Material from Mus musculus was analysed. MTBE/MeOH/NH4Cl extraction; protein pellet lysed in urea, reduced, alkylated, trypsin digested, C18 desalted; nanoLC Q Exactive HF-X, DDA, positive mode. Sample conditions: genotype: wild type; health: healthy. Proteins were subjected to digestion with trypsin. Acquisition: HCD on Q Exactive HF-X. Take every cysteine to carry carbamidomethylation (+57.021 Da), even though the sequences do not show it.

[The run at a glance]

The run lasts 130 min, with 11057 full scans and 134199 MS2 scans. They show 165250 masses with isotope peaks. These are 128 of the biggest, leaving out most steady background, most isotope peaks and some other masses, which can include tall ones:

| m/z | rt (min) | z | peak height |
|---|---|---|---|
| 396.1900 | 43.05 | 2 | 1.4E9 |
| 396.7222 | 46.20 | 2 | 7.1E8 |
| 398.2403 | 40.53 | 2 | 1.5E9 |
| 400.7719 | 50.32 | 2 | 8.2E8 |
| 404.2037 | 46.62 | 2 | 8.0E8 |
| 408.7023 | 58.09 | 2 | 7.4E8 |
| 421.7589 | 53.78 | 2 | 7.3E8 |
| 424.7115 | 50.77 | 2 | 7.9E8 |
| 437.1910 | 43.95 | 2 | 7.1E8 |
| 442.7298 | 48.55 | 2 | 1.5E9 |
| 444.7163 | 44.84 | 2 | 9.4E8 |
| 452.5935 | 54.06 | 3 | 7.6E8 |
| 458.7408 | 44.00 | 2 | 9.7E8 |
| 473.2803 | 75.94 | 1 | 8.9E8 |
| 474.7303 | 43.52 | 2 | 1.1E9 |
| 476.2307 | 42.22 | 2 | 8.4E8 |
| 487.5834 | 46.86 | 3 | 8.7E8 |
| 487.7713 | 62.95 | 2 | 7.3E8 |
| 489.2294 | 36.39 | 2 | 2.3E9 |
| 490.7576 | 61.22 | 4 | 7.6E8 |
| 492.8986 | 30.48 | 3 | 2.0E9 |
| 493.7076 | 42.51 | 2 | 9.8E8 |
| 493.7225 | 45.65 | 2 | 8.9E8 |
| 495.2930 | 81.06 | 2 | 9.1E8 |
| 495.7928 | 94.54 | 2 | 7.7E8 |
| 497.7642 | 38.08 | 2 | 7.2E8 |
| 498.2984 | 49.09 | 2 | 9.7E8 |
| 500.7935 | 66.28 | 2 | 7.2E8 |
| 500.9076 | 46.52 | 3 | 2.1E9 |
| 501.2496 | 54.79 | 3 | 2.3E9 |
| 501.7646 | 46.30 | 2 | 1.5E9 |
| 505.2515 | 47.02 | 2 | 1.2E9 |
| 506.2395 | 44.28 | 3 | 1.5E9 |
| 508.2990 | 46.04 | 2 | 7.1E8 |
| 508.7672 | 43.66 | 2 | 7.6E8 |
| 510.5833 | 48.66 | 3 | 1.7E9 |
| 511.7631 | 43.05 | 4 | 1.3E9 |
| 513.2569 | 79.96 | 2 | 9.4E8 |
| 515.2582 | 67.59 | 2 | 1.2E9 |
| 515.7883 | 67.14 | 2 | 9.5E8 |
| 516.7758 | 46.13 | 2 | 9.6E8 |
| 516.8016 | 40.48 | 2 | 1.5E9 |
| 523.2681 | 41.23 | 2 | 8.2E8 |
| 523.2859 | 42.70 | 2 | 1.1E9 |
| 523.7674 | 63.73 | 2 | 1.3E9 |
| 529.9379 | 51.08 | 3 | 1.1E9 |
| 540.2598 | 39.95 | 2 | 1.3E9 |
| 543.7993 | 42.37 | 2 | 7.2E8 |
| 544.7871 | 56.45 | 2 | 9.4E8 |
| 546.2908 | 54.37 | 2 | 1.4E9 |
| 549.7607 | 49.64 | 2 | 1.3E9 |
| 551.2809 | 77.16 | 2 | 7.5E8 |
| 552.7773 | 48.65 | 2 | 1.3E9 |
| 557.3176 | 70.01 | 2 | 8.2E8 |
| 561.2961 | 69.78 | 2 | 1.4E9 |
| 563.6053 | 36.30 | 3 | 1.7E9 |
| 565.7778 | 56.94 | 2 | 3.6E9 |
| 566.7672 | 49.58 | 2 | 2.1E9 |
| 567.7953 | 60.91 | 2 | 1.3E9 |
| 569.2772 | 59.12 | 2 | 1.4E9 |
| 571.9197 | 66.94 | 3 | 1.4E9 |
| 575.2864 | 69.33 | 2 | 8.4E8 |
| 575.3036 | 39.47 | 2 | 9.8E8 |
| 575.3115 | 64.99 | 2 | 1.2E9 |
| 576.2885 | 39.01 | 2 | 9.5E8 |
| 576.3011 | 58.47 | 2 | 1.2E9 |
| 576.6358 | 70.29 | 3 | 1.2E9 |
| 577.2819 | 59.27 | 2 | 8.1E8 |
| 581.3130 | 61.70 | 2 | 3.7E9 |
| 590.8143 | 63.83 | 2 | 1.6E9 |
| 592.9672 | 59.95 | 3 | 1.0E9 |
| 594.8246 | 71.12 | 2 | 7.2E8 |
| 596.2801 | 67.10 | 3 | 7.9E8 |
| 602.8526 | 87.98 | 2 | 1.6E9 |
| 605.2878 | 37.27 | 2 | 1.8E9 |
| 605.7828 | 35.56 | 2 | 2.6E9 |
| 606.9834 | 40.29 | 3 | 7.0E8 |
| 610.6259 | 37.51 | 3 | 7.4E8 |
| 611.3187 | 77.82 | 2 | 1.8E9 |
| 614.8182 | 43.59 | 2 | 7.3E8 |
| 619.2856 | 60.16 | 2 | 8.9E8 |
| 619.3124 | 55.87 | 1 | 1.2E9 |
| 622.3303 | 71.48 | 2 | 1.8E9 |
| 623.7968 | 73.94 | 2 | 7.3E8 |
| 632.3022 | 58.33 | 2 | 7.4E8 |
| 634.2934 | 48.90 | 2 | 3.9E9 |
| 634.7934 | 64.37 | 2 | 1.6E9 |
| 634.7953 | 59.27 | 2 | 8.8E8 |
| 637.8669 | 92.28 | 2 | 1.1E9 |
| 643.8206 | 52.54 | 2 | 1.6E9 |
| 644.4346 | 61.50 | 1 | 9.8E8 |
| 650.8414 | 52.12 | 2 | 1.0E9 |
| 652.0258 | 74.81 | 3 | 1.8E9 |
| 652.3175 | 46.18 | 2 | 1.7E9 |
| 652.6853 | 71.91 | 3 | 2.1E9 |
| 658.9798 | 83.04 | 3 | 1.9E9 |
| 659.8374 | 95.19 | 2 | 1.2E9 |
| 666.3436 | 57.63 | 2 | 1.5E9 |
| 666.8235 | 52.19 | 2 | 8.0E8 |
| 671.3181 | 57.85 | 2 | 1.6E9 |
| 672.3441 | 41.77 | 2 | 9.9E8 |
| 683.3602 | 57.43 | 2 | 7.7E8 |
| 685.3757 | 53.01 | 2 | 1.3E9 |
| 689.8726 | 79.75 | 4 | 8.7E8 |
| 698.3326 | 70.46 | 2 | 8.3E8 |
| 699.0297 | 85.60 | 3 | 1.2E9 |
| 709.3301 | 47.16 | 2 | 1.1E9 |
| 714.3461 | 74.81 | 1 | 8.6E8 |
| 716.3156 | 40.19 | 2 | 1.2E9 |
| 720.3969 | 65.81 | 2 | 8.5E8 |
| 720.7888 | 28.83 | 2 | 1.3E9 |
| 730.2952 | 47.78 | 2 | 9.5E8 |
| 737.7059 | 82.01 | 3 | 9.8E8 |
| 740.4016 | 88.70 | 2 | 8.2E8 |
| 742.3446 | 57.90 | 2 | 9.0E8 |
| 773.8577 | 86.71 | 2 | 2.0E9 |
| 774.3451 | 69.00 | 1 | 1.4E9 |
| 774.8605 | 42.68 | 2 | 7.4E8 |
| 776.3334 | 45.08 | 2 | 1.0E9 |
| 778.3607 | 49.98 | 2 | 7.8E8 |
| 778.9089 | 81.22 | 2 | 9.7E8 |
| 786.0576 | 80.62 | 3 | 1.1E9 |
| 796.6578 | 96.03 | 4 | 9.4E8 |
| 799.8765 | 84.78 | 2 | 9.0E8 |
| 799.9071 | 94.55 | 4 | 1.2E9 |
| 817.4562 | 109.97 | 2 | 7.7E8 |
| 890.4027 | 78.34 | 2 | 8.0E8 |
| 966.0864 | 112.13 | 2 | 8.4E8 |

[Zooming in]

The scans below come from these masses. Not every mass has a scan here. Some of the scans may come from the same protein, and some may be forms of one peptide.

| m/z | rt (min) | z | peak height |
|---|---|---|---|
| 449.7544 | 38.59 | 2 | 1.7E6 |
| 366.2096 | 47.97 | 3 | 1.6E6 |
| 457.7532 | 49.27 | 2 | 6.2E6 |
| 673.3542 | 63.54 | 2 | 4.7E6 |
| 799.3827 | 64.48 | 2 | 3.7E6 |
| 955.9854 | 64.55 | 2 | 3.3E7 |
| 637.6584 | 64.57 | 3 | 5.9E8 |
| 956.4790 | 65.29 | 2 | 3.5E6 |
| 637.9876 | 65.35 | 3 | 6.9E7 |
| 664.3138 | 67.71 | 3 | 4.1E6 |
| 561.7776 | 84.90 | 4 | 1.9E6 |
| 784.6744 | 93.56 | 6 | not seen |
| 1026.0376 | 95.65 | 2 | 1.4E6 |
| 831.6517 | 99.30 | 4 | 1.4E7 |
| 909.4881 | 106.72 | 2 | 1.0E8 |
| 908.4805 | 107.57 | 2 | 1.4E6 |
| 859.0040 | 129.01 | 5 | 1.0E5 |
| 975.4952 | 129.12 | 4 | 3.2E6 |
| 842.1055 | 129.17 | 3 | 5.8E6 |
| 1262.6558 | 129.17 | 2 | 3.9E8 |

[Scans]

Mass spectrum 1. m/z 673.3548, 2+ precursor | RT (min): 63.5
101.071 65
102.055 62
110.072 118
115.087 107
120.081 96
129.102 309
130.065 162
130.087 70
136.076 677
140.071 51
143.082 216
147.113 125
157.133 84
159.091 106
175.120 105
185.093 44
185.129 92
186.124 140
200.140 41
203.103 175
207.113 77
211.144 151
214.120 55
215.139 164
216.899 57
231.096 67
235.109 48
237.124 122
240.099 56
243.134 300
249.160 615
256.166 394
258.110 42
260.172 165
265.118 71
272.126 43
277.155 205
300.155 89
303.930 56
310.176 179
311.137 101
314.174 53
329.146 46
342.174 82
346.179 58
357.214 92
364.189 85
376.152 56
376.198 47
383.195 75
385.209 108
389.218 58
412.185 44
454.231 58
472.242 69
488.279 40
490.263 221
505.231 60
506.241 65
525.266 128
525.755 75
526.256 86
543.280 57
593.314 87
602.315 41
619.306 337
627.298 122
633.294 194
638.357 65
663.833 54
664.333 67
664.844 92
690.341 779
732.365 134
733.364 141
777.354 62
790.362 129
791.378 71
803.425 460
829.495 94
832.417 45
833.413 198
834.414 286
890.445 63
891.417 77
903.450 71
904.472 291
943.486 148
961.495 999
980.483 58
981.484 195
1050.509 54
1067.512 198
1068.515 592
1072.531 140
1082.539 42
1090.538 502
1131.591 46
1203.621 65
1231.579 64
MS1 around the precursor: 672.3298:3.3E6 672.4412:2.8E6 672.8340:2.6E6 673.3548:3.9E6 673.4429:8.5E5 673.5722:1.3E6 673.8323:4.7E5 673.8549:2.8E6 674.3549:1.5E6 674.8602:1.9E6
Candidate: AALEGTLAETE(me)AR - 0.65; alternatively AALEGTLAETEAR(me) - 0.20
Too few site-determining ions to place the modification firmly.
Ion assignments for the leading candidate: y1 +R at 175.120; y3 +E(me)A at 389.218; y4 +T at 490.263; y5 +E at 619.306; y6 +A at 690.341; y7 +L at 803.425; y8 +T at 904.472; y9 +G at 961.495; y10 +E at 1090.538; y11 +L at 1203.621; y11++ at 602.315; b2 +AA at 143.082; b3 +L at 256.166; b4 +E at 385.209; b6 +GT at 543.280; y9-H2O at 943.486; y10-H2O at 1072.531; y11-H2O++ at 593.314; b6-H2O at 525.266; b7-H2O at 638.357; b11-H2O at 1082.539; a2 at 115.087; a4 at 357.214; precursor-NH3++ at 664.844; int(LEG) at 300.155; int(ALE) at 314.174; Imm-E at 102.055

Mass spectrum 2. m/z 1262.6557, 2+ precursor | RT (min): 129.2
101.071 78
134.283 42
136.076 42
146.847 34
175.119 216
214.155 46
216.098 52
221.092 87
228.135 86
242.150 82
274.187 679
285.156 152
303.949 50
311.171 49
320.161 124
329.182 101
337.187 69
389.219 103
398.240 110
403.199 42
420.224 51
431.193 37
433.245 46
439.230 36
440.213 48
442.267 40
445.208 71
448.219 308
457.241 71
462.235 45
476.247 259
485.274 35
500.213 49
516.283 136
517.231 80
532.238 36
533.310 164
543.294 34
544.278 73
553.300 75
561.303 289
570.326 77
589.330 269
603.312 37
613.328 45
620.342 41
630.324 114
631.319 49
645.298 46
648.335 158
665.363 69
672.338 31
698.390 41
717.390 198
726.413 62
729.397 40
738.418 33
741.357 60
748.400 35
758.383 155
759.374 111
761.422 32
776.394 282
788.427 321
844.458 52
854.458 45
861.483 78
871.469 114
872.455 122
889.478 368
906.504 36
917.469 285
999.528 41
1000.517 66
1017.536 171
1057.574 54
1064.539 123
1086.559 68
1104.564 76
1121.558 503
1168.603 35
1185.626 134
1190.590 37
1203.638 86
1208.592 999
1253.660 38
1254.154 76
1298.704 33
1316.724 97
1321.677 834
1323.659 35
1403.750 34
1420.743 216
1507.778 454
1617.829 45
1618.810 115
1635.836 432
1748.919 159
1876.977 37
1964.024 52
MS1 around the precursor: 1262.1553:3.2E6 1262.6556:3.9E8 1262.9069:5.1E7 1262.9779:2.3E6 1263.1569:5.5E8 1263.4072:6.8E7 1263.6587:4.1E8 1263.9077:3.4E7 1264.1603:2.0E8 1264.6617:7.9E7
Candidate: YGVQLSQIQSVISGFEAQLSDVR - 0.98
Ion assignments: y1 +R at 175.119; y2 +V at 274.187; y3 +D at 389.219; y4 +S at 476.247; y5 +L at 589.330; y6 +Q at 717.390; y7 +A at 788.427; y8 +E at 917.469; y9 +F at 1064.539; y10 +G at 1121.558; y11 +S at 1208.592; y12 +I at 1321.677; y13 +V at 1420.743; y14 +S at 1507.778; y15 +Q at 1635.836; y16 +I at 1748.919; y17 +Q at 1876.977; y18 +S at 1964.024; b2 +YG at 221.092; b3 +V at 320.161; b4 +Q at 448.219; b5 +L at 561.303; b6 +S at 648.335; b7 +Q at 776.394; b8 +I at 889.478; b9 +Q at 1017.536; b10 +S at 1104.564; b11 +V at 1203.638; b12 +I at 1316.724; b13 +S at 1403.750; y11-H2O at 1190.590; y15-H2O at 1617.829; y15-NH3 at 1618.810; b4-NH3 at 431.193; b5-H2O at 543.294; b5-NH3 at 544.278; b6-H2O at 630.324; b7-H2O at 758.383; b7-NH3 at 759.374; b8-H2O at 871.469; b8-NH3 at 872.455; b9-H2O at 999.528; b9-NH3 at 1000.517; b10-H2O at 1086.559; b11-H2O at 1185.626; b12-H2O at 1298.704; a4 at 420.224; a5 at 533.310; a6 at 620.342; a7 at 748.400; a8 at 861.483; precursor-H2O++ at 1253.660; precursor-NH3++ at 1254.154; int(QL-CO) at 214.155; int(SQ) at 216.098; int(VQ) at 228.135; int(QL) at 242.150; int(GVQ) at 285.156; int(QLS-H2O) at 311.171; int(QLS) at 329.182; int(GVQL) at 398.240; int(LSQI) at 442.267; int(QLSQ) at 457.241; Imm-Q at 101.071; Imm-Y at 136.076

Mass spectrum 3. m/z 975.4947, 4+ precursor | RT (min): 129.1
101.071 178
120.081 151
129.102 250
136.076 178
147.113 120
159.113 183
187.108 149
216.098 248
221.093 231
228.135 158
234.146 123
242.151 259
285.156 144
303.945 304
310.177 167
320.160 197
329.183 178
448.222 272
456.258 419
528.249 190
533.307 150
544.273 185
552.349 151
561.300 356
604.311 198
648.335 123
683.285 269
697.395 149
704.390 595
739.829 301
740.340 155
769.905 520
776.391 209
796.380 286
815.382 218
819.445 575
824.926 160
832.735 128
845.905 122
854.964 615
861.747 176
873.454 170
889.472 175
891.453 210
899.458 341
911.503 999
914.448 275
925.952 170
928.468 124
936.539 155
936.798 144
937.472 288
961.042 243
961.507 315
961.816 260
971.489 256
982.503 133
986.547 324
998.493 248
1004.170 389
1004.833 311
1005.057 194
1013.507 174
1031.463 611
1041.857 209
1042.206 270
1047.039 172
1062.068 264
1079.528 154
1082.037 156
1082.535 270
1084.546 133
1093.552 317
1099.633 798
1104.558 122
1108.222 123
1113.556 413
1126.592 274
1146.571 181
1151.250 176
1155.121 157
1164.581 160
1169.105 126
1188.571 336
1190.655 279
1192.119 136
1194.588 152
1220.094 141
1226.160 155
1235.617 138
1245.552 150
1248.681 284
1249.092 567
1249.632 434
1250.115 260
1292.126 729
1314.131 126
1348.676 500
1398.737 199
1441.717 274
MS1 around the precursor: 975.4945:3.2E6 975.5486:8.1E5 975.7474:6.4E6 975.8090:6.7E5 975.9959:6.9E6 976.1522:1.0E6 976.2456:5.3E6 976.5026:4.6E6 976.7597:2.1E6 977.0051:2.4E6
Relative to scan 2, this peptide measures about 1374.65 Da heavier. The peaks in common include that scan's b2, b3, b4, b5, b6, b7, b8 and b10.
Candidate: YGVQLSQIQSVISGFEAQLSDVRADIERQNQEYK - 0.99
Ion assignments: y1 +K at 147.113; y2 +Y at 310.177; y9++ at 604.311; y13++ at 824.926; y15++ +SD at 925.952; y16++ +L at 982.503; y18++ +AQ at 1082.037; y19++ +E at 1146.571; y20++ +F at 1220.094; y21+++ +G at 832.735; y22++ +S at 1292.126; y22+++ at 861.747; y23++ +I at 1348.676; y23+++ at 899.458; y25++ +SV at 1441.717; y26+++ +Q at 1004.170; y27+++ +I at 1041.857; y28+++ +Q at 1084.546; y29+++ +S at 1113.556; y30+++ +L at 1151.250; b2 +YG at 221.093; b3 +V at 320.160; b4 +Q at 448.222; b5 +L at 561.300; b6 +S at 648.335; b7 +Q at 776.391; b8 +I at 889.472; b10 +QS at 1104.558; y1-H2O at 129.102; b5-NH3 at 544.273; a5 at 533.307; int(GVQ) at 285.156; int(QLS) at 329.183; int(RADI) at 456.258; int(ERQN) at 528.249; Imm-Q at 101.071; Imm-F at 120.081; Imm-Y at 136.076; y18++ isotope at 1082.535

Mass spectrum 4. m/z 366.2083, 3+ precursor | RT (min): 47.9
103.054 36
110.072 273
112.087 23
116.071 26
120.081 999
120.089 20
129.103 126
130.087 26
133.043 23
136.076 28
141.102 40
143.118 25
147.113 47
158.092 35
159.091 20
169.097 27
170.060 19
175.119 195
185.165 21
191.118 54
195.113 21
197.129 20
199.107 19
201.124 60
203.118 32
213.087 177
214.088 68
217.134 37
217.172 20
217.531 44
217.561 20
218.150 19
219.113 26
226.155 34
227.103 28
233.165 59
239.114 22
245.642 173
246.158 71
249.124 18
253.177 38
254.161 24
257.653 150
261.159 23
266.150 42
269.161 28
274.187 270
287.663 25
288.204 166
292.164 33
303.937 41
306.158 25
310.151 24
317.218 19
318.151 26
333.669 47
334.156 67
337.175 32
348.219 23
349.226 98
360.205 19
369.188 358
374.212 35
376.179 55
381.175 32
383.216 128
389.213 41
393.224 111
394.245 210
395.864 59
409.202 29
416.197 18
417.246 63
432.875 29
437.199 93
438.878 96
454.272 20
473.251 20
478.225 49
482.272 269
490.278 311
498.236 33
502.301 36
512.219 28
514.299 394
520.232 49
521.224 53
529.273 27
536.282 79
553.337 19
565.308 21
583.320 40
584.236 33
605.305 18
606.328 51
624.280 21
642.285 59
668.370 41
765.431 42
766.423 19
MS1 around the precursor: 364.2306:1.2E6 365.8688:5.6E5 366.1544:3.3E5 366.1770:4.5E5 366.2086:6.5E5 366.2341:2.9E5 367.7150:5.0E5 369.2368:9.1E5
Candidate: RPDITPELR - 0.99
Ion assignments: y1 +R at 175.119; y2 +L at 288.204; y3 +E at 417.246; y4 +P at 514.299; y4++ at 257.653; b2 +RP at 254.161; b3 +D at 369.188; b4 +I at 482.272; b5 +T at 583.320; b5++ at 292.164; y1-NH3 at 158.092; b5-H2O at 565.308; precursor-H2O+++ at 360.205; Imm-R-NH3 at 112.087

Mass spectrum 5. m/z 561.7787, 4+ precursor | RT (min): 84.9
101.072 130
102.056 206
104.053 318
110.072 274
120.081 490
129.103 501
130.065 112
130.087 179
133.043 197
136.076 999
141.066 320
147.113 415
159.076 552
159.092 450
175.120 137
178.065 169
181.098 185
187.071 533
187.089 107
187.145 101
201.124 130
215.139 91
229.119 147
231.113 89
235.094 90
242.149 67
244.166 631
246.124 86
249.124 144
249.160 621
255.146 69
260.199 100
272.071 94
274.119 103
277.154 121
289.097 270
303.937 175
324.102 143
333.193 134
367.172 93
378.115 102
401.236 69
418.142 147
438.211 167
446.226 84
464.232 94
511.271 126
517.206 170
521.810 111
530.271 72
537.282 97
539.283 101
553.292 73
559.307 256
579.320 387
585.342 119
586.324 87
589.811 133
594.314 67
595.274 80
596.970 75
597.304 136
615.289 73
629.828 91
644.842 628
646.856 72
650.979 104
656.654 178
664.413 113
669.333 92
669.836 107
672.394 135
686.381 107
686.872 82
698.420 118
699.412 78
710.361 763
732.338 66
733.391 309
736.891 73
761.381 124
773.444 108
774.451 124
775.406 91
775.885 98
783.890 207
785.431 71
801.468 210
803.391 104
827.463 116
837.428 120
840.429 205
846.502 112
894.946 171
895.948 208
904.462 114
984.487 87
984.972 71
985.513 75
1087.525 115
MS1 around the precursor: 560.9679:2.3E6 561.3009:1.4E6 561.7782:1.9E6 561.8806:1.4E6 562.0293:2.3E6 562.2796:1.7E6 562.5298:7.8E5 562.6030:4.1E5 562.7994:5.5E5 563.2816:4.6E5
Candidate: IYCQITQHLLQNHMMWK - 0.99
Ion assignments: y1 +K at 147.113; y2 +W at 333.193; y3 +M at 464.232; y4 +M at 595.274; y5 +H at 732.338; y8 +LQN at 1087.525; y10++ +HL at 669.333; y12++ +TQ at 783.890; y13++ +I at 840.429; y14++ +Q at 904.462; y15++ +C at 984.487; y15+++ at 656.654; b2 +IY at 277.154; y1-H2O at 129.103; y1-NH3 at 130.087; y3-H2O at 446.226; y14-NH3++ at 895.948; a2 at 249.160; int(TQH) at 367.172; Imm-Q at 101.072; Imm-M at 104.053; Imm-H at 110.072; Imm-C(cam) at 133.043; Imm-Y at 136.076; Imm-W at 159.092; y10++ isotope at 669.836

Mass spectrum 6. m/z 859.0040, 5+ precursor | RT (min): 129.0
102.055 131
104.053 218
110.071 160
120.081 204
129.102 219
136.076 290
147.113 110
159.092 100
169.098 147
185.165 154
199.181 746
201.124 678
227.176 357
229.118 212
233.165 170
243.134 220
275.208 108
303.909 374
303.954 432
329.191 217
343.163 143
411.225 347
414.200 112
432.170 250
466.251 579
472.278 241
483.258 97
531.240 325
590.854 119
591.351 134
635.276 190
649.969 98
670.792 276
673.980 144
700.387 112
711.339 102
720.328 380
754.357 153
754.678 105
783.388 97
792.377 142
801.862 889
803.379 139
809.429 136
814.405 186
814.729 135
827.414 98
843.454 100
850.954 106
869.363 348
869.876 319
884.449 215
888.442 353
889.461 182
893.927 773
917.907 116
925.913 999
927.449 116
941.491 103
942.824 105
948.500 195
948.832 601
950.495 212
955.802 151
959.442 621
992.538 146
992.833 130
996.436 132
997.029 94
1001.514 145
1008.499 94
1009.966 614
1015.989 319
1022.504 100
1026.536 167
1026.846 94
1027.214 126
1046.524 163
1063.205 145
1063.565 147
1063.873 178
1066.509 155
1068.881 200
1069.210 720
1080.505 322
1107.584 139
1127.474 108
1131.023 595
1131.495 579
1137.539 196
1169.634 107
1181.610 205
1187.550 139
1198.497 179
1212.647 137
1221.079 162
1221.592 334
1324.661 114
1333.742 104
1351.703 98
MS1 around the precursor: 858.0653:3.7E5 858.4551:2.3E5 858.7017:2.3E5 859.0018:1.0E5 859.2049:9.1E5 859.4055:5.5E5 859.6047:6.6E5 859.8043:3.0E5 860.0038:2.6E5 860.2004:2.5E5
Candidate: MYHVPDDKYGCLSGNIPALELMALYVAAAMHDYDHPGR - 0.99
Ion assignments: y3 +PGR at 329.191; y4 +H at 466.251; y8 at 996.436; y9 +M at 1127.474; y10 +A at 1198.497; y11++ +A at 635.276; y12++ +A at 670.792; y13++ +V at 720.328; y14++ +Y at 801.862; y16++ +AL at 893.927; y17++ +M at 959.442; y18++ +L at 1015.989; y19++ +E at 1080.505; y22++ +PAL at 1221.079; y22+++ at 814.405; b3 +MYH at 432.170; b4 +V at 531.240; b15++ at 869.363; b16++ +I at 925.913; b17+++ +P at 649.969; b18++ +A at 1009.966; b19++ +L at 1066.509; b19+++ at 711.339; b20++ +E at 1131.023; b20+++ at 754.357; b21++ +L at 1187.550; b9-H2O at 1131.495; int(PA) at 169.098; int(LS) at 201.124; int(LE) at 243.134; int(PALE) at 411.225; Imm-E at 102.055; Imm-M at 104.053; Imm-H at 110.071; Imm-Y at 136.076

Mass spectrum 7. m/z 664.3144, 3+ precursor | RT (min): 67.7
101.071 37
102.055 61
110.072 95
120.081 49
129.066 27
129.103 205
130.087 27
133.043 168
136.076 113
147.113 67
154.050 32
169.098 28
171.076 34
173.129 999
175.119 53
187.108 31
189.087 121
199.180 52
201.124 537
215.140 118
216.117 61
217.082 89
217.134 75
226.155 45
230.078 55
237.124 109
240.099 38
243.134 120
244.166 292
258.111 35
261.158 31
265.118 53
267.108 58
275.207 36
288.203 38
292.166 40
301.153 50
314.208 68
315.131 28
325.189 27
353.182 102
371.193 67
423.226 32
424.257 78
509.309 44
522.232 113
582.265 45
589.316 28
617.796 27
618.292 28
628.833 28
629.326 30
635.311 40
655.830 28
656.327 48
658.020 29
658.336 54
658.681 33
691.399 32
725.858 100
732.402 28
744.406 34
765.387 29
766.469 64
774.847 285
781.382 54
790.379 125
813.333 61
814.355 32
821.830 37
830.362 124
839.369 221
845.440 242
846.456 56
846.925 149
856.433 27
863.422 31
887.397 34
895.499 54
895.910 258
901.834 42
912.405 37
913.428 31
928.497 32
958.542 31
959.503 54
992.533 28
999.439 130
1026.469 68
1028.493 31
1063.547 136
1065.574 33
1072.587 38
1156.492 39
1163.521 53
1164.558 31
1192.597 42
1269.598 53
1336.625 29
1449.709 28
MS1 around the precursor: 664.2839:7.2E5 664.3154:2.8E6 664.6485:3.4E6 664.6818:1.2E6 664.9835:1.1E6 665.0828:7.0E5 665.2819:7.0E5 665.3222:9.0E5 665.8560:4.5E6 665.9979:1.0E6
Candidate: SLLEGQEAHYNNLPT(ph)PK - 0.95
Ion assignments: y1 +K at 147.113; y2 +P at 244.166; y4 +PT(ph) at 522.232; y5 +L at 635.311; y8 +YNN at 1026.469; y9 +H at 1163.521; y9++ at 582.265; y13++ at 774.847; y14++ +E at 839.369; y15++ +L at 895.910; b2 +SL at 201.124; b3 +L at 314.208; y1-H2O at 129.103; y1-NH3 at 130.087; y2-H2O at 226.155; y4-H3PO4 at 424.257; y5-NH3 at 618.292; y8-H3PO4 at 928.497; y13-H3PO4++ at 725.858; y14-H3PO4++ at 790.379; y14-H2O++ at 830.362; y15-H3PO4++ at 846.925; y15-NH3++ at 887.397; a2 at 173.129; int(LE-CO) at 215.140; int(QE-H2O) at 240.099; int(LE) at 243.134; int(QE) at 258.111; int(EGQ) at 315.131; int(NLP) at 325.189; Imm-Q at 101.071; Imm-E at 102.055; Imm-H at 110.072; Imm-Y at 136.076

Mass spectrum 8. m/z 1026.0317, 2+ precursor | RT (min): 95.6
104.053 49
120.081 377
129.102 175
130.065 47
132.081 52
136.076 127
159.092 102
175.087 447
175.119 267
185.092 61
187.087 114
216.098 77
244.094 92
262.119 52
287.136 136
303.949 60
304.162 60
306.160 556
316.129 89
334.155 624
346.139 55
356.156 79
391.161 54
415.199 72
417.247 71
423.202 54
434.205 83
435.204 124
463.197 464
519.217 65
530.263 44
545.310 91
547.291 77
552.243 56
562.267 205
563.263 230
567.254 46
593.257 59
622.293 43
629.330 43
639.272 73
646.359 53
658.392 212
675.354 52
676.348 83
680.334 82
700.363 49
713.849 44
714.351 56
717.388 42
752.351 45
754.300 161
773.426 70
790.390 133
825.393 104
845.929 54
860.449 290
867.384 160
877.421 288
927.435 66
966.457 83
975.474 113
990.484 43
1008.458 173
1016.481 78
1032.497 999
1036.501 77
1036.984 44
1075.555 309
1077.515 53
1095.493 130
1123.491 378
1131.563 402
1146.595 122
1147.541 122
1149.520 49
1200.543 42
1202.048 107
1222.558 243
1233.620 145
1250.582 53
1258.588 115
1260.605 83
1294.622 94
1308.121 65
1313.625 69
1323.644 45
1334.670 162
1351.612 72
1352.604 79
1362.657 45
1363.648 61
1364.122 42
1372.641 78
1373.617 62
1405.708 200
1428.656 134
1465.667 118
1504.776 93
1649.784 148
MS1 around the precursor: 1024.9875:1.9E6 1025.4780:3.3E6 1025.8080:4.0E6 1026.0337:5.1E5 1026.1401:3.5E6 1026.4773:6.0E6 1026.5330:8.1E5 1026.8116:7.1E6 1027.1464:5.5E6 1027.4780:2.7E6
Candidate: TNAFLVATSAPQAVLYNDR - 0.99
Ion assignments: y1 +R at 175.119; y4 +YND at 567.254; y5 +L at 680.334; y9 at 1075.555; y10 +A at 1146.595; y11 +S at 1233.620; y12 +T at 1334.670; y13 +A at 1405.708; y14 +V at 1504.776; b2 +TN at 216.098; b3 +A at 287.136; b4 +F at 434.205; b5 +L at 547.291; b6 +V at 646.359; b7 +A at 717.388; b5-NH3 at 530.263; b6-NH3 at 629.330; b7-NH3 at 700.363; Imm-F at 120.081; Imm-Y at 136.076
Likely co-fragmented peptide: FWEVISDEHGIDPSGNYVGDSDLQLER (3+), giving y2 at 304.162; b2 at 334.155; y3 at 417.247; b3 at 463.197; b4 at 562.267; y5 at 658.392; b5 at 675.354; y7 at 860.449; y8 at 975.474; y9 at 1032.497; y10 at 1131.563; b10 at 1200.543; y11 at 1294.622; b11 at 1313.625; b12 at 1428.656; y15 at 1649.784

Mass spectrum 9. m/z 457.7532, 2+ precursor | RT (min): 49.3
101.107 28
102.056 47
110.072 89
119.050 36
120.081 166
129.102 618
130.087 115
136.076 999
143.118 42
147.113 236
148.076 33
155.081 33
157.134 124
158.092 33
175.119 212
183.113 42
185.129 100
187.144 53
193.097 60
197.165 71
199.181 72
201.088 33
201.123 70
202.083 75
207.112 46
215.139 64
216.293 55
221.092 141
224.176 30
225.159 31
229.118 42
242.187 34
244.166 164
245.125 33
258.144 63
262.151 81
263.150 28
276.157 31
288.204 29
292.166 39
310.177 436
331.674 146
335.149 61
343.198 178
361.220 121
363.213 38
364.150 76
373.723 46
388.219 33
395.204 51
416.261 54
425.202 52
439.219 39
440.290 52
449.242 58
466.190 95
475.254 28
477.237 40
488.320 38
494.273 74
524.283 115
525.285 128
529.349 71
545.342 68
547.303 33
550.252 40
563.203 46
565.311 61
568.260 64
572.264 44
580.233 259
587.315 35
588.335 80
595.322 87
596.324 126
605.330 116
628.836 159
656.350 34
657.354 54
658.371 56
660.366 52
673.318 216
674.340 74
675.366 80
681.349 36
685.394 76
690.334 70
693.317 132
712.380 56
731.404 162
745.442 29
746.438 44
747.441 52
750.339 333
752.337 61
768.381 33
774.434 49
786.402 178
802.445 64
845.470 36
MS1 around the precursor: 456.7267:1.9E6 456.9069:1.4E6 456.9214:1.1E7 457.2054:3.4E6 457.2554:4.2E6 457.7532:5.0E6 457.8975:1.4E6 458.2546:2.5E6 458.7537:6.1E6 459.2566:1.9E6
Candidate: KLTFDYK - 0.99
Ion assignments: y1 +K at 147.113; y2 +Y at 310.177; y3 +D at 425.202; y4 +F at 572.264; y5 +T at 673.318; y6 +L at 786.402; b2 +KL at 242.187; b5 +TFD at 605.330; b6 +Y at 768.381; y1-H2O at 129.102; y1-NH3 at 130.087; y2-H2O at 292.166; b2-H2O at 224.176; b2-NH3 at 225.159; b5-H2O at 587.315; a1 at 101.107; precursor-NH3++ at 449.242; int(TFD) at 364.150; int(LTFD) at 477.237; Imm-F at 120.081; Imm-Y at 136.076
Likely co-fragmented peptide: YGLNMCR (2+), giving y1 at 175.119; b2 at 221.092; y2 at 335.149; y3 at 466.190; y4 at 580.233; y5 at 693.317; y6 at 750.339

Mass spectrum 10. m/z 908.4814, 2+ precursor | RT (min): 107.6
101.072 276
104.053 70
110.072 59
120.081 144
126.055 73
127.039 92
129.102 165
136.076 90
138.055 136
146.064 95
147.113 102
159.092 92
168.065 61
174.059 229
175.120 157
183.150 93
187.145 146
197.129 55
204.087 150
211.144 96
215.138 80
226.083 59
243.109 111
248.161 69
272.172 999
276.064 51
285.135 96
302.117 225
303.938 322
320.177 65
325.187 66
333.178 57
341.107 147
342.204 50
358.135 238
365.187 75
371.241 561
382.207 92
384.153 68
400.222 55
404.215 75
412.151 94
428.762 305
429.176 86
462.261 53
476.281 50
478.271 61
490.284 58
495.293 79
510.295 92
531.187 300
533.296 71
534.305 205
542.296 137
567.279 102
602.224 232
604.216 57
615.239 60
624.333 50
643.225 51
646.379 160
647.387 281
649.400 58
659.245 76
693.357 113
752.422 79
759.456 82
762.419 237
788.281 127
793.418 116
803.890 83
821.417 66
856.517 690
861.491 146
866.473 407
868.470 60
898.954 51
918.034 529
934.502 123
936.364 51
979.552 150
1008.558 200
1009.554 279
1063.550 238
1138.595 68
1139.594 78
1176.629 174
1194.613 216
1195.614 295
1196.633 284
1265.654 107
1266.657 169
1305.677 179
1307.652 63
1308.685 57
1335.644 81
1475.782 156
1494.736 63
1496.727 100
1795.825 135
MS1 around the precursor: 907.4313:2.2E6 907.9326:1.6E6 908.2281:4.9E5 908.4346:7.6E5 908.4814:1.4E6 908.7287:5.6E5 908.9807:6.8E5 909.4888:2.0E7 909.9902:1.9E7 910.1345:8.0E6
Candidate: no reliable match

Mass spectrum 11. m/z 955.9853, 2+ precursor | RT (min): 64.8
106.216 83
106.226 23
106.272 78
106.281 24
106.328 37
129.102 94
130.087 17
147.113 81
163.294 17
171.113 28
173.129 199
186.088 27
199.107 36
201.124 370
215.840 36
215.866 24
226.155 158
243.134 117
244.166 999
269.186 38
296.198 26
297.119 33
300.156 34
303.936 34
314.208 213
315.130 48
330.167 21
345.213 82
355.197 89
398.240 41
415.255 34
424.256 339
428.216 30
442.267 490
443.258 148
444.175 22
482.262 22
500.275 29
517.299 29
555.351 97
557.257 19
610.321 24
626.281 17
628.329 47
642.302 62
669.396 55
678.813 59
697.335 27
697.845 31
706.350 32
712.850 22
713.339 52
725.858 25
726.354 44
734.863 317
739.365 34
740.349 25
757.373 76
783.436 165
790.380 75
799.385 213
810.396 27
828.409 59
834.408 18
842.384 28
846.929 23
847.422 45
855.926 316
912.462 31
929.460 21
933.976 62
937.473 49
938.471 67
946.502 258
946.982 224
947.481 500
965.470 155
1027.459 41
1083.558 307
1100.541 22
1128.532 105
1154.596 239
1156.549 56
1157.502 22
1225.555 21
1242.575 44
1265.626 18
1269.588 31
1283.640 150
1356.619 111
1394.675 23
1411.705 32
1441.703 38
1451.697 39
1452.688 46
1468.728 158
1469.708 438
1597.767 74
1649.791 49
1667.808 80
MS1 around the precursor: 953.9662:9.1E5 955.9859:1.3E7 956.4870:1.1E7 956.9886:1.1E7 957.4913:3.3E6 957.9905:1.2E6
Against scan 7, the neutral mass is about 79.97 Da lighter. Recurring here: that scan's b2, b3, y1 and y2. Moved by the same mass, divided by the ion's charge: that scan's y4 to 442.267, y5 to 555.351, y8 to 946.502, y9 to 1083.558, y13++ to 734.863.
Candidate: SLLEGQEAHYNNLPTPK - 0.99
Ion assignments: y1 +K at 147.113; y2 +P at 244.166; y3 +T at 345.213; y4 +P at 442.267; y5 +L at 555.351; y6 +N at 669.396; y7 +N at 783.436; y8 +Y at 946.502; y9 +H at 1083.558; y10 +A at 1154.596; y11 +E at 1283.640; y12 +Q at 1411.705; y12++ at 706.350; y13 +G at 1468.728; y13++ at 734.863; y14 +E at 1597.767; y14++ at 799.385; y15++ +L at 855.926; y16++ +L at 912.462; b2 +SL at 201.124; b3 +L at 314.208; b5 +EG at 500.275; b6 +Q at 628.329; b7 +E at 757.373; b8 +A at 828.409; b9 +H at 965.470; b10 +Y at 1128.532; b11 +N at 1242.575; b12 +N at 1356.619; b12++ at 678.813; b13 +L at 1469.708; b15 +PT at 1667.808; b15++ at 834.408; y1-H2O at 129.102; y1-NH3 at 130.087; y2-H2O at 226.155; y4-H2O at 424.256; y11-H2O at 1265.626; y12-NH3 at 1394.675; y12-NH3++ at 697.845; y13-H2O++ at 725.858; y14-H2O++ at 790.380; y15-H2O++ at 846.929; b3-H2O at 296.198; b5-H2O at 482.262; b6-H2O at 610.321; b7-H2O at 739.365; b7-NH3 at 740.349; b8-H2O at 810.396; b11-NH3 at 1225.555; b13-H2O at 1451.697; b13-NH3 at 1452.688; b13-H2O++ at 726.354; b15-H2O at 1649.791; a2 at 173.129; a9 at 937.473; a10 at 1100.541; a13 at 1441.703; precursor-H2O++ at 946.982; int(PT-CO) at 171.113; int(GQ) at 186.088; int(PT) at 199.107; int(LE) at 243.134; int(EGQ-H2O) at 297.119; int(LEG) at 300.156; int(EGQ) at 315.130; int(LEGQ) at 428.216; int(EGQE) at 444.175; precursor-H2O++ isotope at 947.481

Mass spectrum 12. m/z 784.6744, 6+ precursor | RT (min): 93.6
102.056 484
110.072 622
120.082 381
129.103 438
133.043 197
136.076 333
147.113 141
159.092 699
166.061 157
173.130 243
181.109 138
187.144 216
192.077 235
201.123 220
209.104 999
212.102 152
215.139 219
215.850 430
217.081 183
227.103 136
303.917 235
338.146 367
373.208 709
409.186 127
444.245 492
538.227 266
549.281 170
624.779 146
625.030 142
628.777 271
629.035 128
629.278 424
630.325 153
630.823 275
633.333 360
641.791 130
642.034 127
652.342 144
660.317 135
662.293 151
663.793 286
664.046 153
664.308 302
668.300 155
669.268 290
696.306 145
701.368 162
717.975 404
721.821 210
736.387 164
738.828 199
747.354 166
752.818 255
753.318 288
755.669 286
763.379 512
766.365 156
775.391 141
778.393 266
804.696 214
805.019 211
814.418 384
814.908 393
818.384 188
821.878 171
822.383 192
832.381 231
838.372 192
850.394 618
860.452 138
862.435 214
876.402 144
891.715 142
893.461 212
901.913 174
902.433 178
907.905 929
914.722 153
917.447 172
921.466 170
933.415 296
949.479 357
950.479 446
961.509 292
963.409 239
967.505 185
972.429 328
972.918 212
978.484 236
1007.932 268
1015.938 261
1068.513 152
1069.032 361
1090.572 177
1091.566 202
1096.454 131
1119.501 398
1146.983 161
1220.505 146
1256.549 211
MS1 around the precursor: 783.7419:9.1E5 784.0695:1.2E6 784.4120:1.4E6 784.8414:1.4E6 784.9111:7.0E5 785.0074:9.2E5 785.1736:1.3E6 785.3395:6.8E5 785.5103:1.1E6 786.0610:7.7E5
Candidate: AHEAEMWEVHFHPSNPDHLFTCSEDGSLWHWDASTDAPEK - 0.99
Ion assignments: y1 +K at 147.113; y3 +PE at 373.208; y4 +A at 444.245; y6 +TD at 660.317; y7 +S at 747.354; y8 +A at 818.384; y9 +D at 933.415; y10 +W at 1119.501; y11 +H at 1256.549; y11++ at 628.777; y12++ +W at 721.821; y14++ +SL at 821.878; y15++ +G at 850.394; y16++ +D at 907.905; y17++ +E at 972.429; y18++ +S at 1015.938; b2 +AH at 209.104; b3 +E at 338.146; b4 +A at 409.186; b5 +E at 538.227; b6 +M at 669.268; b10 at 1220.505; b12++ +FH at 752.818; b17++ at 1007.932; b18+++ +H at 717.975; b19+++ +L at 755.669; b20+++ +F at 804.696; b21+++ +T at 838.372; b22+++ +C at 891.715; y1-H2O at 129.103; y17-H2O++ at 963.409; a2 at 181.109; int(SL-CO) at 173.130; int(SL) at 201.123; int(NP) at 212.102; int(SE) at 217.081; int(PE) at 227.103; Imm-E at 102.056; Imm-H at 110.072; Imm-F at 120.082; Imm-C(cam) at 133.043; Imm-W at 159.092; b12++ isotope at 753.318; y14++ isotope at 822.383

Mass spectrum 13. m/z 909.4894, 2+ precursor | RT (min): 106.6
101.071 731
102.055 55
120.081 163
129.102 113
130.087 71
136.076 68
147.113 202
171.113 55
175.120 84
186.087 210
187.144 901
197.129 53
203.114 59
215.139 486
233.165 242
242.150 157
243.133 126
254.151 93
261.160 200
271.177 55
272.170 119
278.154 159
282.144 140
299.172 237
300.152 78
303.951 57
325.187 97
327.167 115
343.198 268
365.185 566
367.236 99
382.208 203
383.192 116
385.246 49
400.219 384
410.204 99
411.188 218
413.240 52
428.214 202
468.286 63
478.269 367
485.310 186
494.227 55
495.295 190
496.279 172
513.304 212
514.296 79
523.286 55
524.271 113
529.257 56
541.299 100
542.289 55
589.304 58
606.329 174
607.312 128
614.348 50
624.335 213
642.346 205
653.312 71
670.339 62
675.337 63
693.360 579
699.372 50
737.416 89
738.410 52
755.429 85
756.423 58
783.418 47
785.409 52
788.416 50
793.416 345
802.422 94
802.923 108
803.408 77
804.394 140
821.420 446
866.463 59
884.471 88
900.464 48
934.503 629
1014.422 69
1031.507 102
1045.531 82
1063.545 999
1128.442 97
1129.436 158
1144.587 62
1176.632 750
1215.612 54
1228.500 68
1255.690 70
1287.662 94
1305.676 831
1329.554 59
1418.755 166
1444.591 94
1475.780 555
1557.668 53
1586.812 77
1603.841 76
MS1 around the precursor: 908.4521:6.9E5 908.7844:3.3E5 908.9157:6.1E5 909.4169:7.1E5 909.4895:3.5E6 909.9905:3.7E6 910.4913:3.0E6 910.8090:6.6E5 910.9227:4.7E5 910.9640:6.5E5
Candidate: TLQGLEIELQSQLSMK - 0.50; alternatively TIQGLEIELQSQLSMK - 0.50
Mass alone cannot separate the I and L versions.
Ion assignments for the leading candidate: y1 +K at 147.113; y2 +M at 278.154; y3 +S at 365.185; y4 +L at 478.269; y5 +Q at 606.329; y6 +S at 693.360; y7 +Q at 821.420; y8 +L at 934.503; y9 +E at 1063.545; y10 +I at 1176.632; y11 +E at 1305.676; y12 +L at 1418.755; y13 +G at 1475.780; y14 +Q at 1603.841; y14++ at 802.422; b2 +TL at 215.139; b3 +Q at 343.198; b4 +G at 400.219; b5 +L at 513.304; b6 +E at 642.346; b7 +I at 755.429; b8 +E at 884.471; y1-H2O at 129.102; y1-NH3 at 130.087; y5-NH3 at 589.304; y7-H2O at 803.408; y7-NH3 at 804.394; y9-H2O at 1045.531; y11-H2O at 1287.662; y14-NH3 at 1586.812; y14-H2O++ at 793.416; b2-H2O at 197.129; b3-H2O at 325.187; b4-H2O at 382.208; b4-NH3 at 383.192; b5-H2O at 495.295; b5-NH3 at 496.279; b6-H2O at 624.335; b7-H2O at 737.416; b7-NH3 at 738.410; b8-H2O at 866.463; a2 at 187.144; a5 at 485.310; a6 at 614.348; int(GL) at 171.113; int(QG) at 186.087; int(LQ) at 242.150; int(LE) at 243.133; int(LQG) at 299.172; int(GLEI) at 413.240; int(QGLE) at 428.214; Imm-Q at 101.071; Imm-E at 102.055; y14++ isotope at 802.923
Likely co-fragmented peptide: MTDQEAIQDLWQWR (2+), giving y1 at 175.120; y4 at 675.337; y5 at 788.416; y7 at 1031.507; y8 at 1144.587

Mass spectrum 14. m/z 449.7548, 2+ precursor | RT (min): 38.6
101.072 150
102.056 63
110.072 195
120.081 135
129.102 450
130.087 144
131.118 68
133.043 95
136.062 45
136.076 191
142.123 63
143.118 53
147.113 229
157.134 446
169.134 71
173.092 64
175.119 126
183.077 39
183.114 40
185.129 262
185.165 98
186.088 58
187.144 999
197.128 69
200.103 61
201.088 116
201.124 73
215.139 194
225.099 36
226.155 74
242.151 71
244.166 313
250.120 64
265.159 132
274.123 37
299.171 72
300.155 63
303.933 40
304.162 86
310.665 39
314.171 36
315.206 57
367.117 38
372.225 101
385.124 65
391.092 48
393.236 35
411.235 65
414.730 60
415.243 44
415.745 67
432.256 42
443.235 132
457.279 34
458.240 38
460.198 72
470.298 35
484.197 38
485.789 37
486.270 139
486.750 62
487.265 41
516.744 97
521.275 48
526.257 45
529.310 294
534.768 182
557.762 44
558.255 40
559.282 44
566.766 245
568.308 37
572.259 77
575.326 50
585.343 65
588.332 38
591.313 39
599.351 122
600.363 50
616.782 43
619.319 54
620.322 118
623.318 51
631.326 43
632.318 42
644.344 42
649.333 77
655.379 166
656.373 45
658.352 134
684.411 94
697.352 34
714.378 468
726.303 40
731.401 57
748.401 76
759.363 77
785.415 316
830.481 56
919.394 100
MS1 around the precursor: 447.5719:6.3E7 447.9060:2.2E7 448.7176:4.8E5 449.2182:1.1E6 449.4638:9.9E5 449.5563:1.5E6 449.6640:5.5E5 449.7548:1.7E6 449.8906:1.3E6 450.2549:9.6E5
Candidate: LADINGPAK - 0.98
Ion assignments: y1 +K at 147.113; y3 +PA at 315.206; y4 +G at 372.225; y5 +N at 486.270; y6 +I at 599.351; y7 +D at 714.378; y8 +A at 785.415; b2 +LA at 185.129; b3 +D at 300.155; y1-H2O at 129.102; y1-NH3 at 130.087; y2-NH3 at 201.124; y7-NH3 at 697.352; a2 at 157.134

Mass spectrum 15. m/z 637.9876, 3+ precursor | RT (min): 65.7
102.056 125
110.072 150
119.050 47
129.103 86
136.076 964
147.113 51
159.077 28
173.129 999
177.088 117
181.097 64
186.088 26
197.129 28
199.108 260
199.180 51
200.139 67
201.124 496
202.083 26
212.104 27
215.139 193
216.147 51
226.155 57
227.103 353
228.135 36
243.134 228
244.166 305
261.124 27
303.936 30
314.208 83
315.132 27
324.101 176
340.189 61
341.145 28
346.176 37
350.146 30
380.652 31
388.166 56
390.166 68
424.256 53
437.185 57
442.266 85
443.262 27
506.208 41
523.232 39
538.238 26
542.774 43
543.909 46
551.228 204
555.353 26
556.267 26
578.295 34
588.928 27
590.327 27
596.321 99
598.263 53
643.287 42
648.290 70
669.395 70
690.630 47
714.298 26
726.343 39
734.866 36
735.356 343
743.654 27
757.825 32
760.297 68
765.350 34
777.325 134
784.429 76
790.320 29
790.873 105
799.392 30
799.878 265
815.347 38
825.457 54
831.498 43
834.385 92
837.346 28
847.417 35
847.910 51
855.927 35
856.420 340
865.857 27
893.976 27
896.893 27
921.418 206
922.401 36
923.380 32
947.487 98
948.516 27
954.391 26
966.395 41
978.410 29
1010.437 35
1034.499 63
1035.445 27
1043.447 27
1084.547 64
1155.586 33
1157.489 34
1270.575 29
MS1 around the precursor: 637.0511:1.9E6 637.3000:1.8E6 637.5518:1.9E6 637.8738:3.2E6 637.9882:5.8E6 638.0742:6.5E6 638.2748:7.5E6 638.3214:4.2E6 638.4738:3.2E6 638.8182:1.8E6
Against scan 11, this peptide measures about 0.98 Da heavier. The peaks in common include scan 11's b2, b3, y1, y2, y4, y5 and y6. Shifted by that mass, divided by the ion's charge: that scan's y7 to 784.429, y8 to 947.487, y9 to 1084.547, y10 to 1155.586, y13++ to 735.356.
Candidate: SLLEGQEAHYN(deam)NLPTPK - 0.95
Ion assignments: y1 +K at 147.113; y2 +P at 244.166; y4 +PT at 442.266; y5 +L at 555.353; y6 +N at 669.395; y7 +N(deam) at 784.429; y8 +Y at 947.487; y9 +H at 1084.547; y9++ at 542.774; y10 +A at 1155.586; y10++ at 578.295; y13++ +GQE at 735.356; y14++ +E at 799.878; y15++ +L at 856.420; b2 +SL at 201.124; b3 +L at 314.208; y1-H2O at 129.103; y2-H2O at 226.155; y4-H2O at 424.256; y14-H2O++ at 790.873; y15-H2O++ at 847.417; y15-NH3++ at 847.910; a2 at 173.129; int(PT-H2O) at 181.097; int(GQ) at 186.088; int(PT) at 199.108; int(NL-CO) at 200.139; int(LE-CO) at 215.139; int(NL) at 228.135; int(LE) at 243.134; int(EGQ) at 315.132; Imm-E at 102.056; Imm-H at 110.072; Imm-Y at 136.076

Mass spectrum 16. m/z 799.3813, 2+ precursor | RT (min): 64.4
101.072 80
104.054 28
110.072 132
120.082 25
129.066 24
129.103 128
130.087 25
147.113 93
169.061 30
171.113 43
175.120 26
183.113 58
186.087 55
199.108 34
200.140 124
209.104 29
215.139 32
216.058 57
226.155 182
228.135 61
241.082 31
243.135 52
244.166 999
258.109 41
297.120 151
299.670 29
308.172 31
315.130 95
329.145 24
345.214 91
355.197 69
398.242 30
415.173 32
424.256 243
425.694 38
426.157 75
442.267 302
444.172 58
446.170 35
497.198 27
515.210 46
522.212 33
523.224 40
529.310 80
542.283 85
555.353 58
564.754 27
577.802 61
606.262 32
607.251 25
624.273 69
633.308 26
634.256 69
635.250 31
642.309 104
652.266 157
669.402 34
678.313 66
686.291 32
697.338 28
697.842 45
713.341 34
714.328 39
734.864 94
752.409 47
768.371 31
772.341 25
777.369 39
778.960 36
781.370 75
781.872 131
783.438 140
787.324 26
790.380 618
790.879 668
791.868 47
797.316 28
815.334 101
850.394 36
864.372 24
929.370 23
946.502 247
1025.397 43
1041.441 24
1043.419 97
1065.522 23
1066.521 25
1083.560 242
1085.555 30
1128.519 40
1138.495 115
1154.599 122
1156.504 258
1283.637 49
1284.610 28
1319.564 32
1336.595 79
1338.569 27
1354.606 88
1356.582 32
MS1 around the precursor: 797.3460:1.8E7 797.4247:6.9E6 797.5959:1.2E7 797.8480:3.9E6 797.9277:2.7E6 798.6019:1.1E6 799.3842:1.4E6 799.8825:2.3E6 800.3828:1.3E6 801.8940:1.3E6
Against scan 11, the neutral mass is about 313.21 Da lighter. Shared peaks include that scan's y4, y5, y7, y8, y9, y10, y11 and y13++. Shifted by that mass: that scan's b6 to 315.130 (b3 here), b7 to 444.172 (b4 here), b8 to 515.210 (b5 here), b9 to 652.266 (b6 here), b10 to 815.334 (b7 here).
Candidate: EGQEAHYNNLPTPK - 0.99
Ion assignments: y1 +K at 147.113; y2 +P at 244.166; y3 +T at 345.214; y4 +P at 442.267; y5 +L at 555.353; y7 +NN at 783.438; y8 +Y at 946.502; y9 +H at 1083.560; y9++ at 542.283; y10 +A at 1154.599; y10++ at 577.802; y11 +E at 1283.637; y13++ +GQ at 734.864; b3 +EGQ at 315.130; b4 +E at 444.172; b5 +A at 515.210; b6 +H at 652.266; b7 +Y at 815.334; b8 +N at 929.370; b9 +N at 1043.419; b9++ at 522.212; b10 +L at 1156.504; b12 +PT at 1354.606; y1-H2O at 129.103; y1-NH3 at 130.087; y2-H2O at 226.155; y4-H2O at 424.256; y12-NH3++ at 697.842; b2-H2O at 169.061; b3-H2O at 297.120; b5-H2O at 497.198; b6-H2O at 634.256; b7-H2O at 797.316; b10-H2O at 1138.495; b12-H2O at 1336.595; a6 at 624.273; precursor-H2O++ at 790.380; precursor-NH3++ at 790.879; int(PT-CO) at 171.113; int(GQ) at 186.087; int(PT) at 199.108; int(NL-CO) at 200.140; int(AH) at 209.104; int(NL) at 228.135; int(QE) at 258.109; int(QEA) at 329.145; int(HYN) at 415.173; Imm-Q at 101.072; Imm-H at 110.072

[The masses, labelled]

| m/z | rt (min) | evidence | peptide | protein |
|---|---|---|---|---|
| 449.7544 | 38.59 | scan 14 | LADINGPAK | Pde3a (or a close relative) |
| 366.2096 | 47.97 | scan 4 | RPDITPELR | Orm1 (or a close relative) |
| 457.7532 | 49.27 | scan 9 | KLTFDYK | Ptpa |
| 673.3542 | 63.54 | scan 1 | AALEGTLAETE(me)AR (site uncertain) | Krt19 (or a close relative) |
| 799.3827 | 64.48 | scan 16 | EGQEAHYNNLPTPK | Krt19 (or a close relative) |
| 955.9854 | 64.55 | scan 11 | SLLEGQEAHYNNLPTPK | Krt19 (or a close relative) |
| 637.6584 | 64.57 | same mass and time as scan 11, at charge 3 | SLLEGQEAHYNNLPTPK | Krt19 (or a close relative) |
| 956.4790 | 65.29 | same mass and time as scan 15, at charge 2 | SLLEGQEAHYN(deam)NLPTPK | Krt19 (or a close relative) |
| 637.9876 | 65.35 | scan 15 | SLLEGQEAHYN(deam)NLPTPK | Krt19 (or a close relative) |
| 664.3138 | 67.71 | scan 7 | SLLEGQEAHYNNLPT(ph)PK | Krt19 (or a close relative) |
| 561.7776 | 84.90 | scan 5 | IYCQITQHLLQNHMMWK | Pde3a |
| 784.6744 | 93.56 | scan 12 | AHEAEMWEVHFHPSNPDHLFTCSEDGSLWHWDASTDAPEK | Nup43 |
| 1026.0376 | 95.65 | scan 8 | TNAFLVATSAPQAVLYNDR | Pde3a |
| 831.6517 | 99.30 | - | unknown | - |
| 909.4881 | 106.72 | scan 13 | TLQGLEIELQSQLSMK (I or L uncertain) | Krt19 (or a close relative) |
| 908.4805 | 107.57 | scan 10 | unknown | - |
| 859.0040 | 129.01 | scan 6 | MYHVPDDKYGCLSGNIPALELMALYVAAAMHDYDHPGR | Pde3a |
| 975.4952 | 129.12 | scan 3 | YGVQLSQIQSVISGFEAQLSDVRADIERQNQEYK | Krt19 (or a close relative) |
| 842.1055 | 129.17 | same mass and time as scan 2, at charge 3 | YGVQLSQIQSVISGFEAQLSDVR | Krt19 (or a close relative) |
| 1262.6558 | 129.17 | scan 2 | YGVQLSQIQSVISGFEAQLSDVR | Krt19 (or a close relative) |

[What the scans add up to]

- Scans 1, 2, 3, 7, 11, 13, 15 and 16: 6 peptides of Keratin, type I cytoskeletal 19 (Krt19, P19001). These scans cover residues 305-367 and 385-401 of its 403 residues. 1 of the peptides could also come from a close relative.
- Scans 5, 6, 8 and 14: 4 peptides of cGMP-inhibited 3',5'-cyclic phosphodiesterase 3A (Pde3a, Q9Z0X4). These scans cover residues 806-862, 948-956 and 1071-1087 of its 1141 residues. 1 of the peptides could also come from a close relative.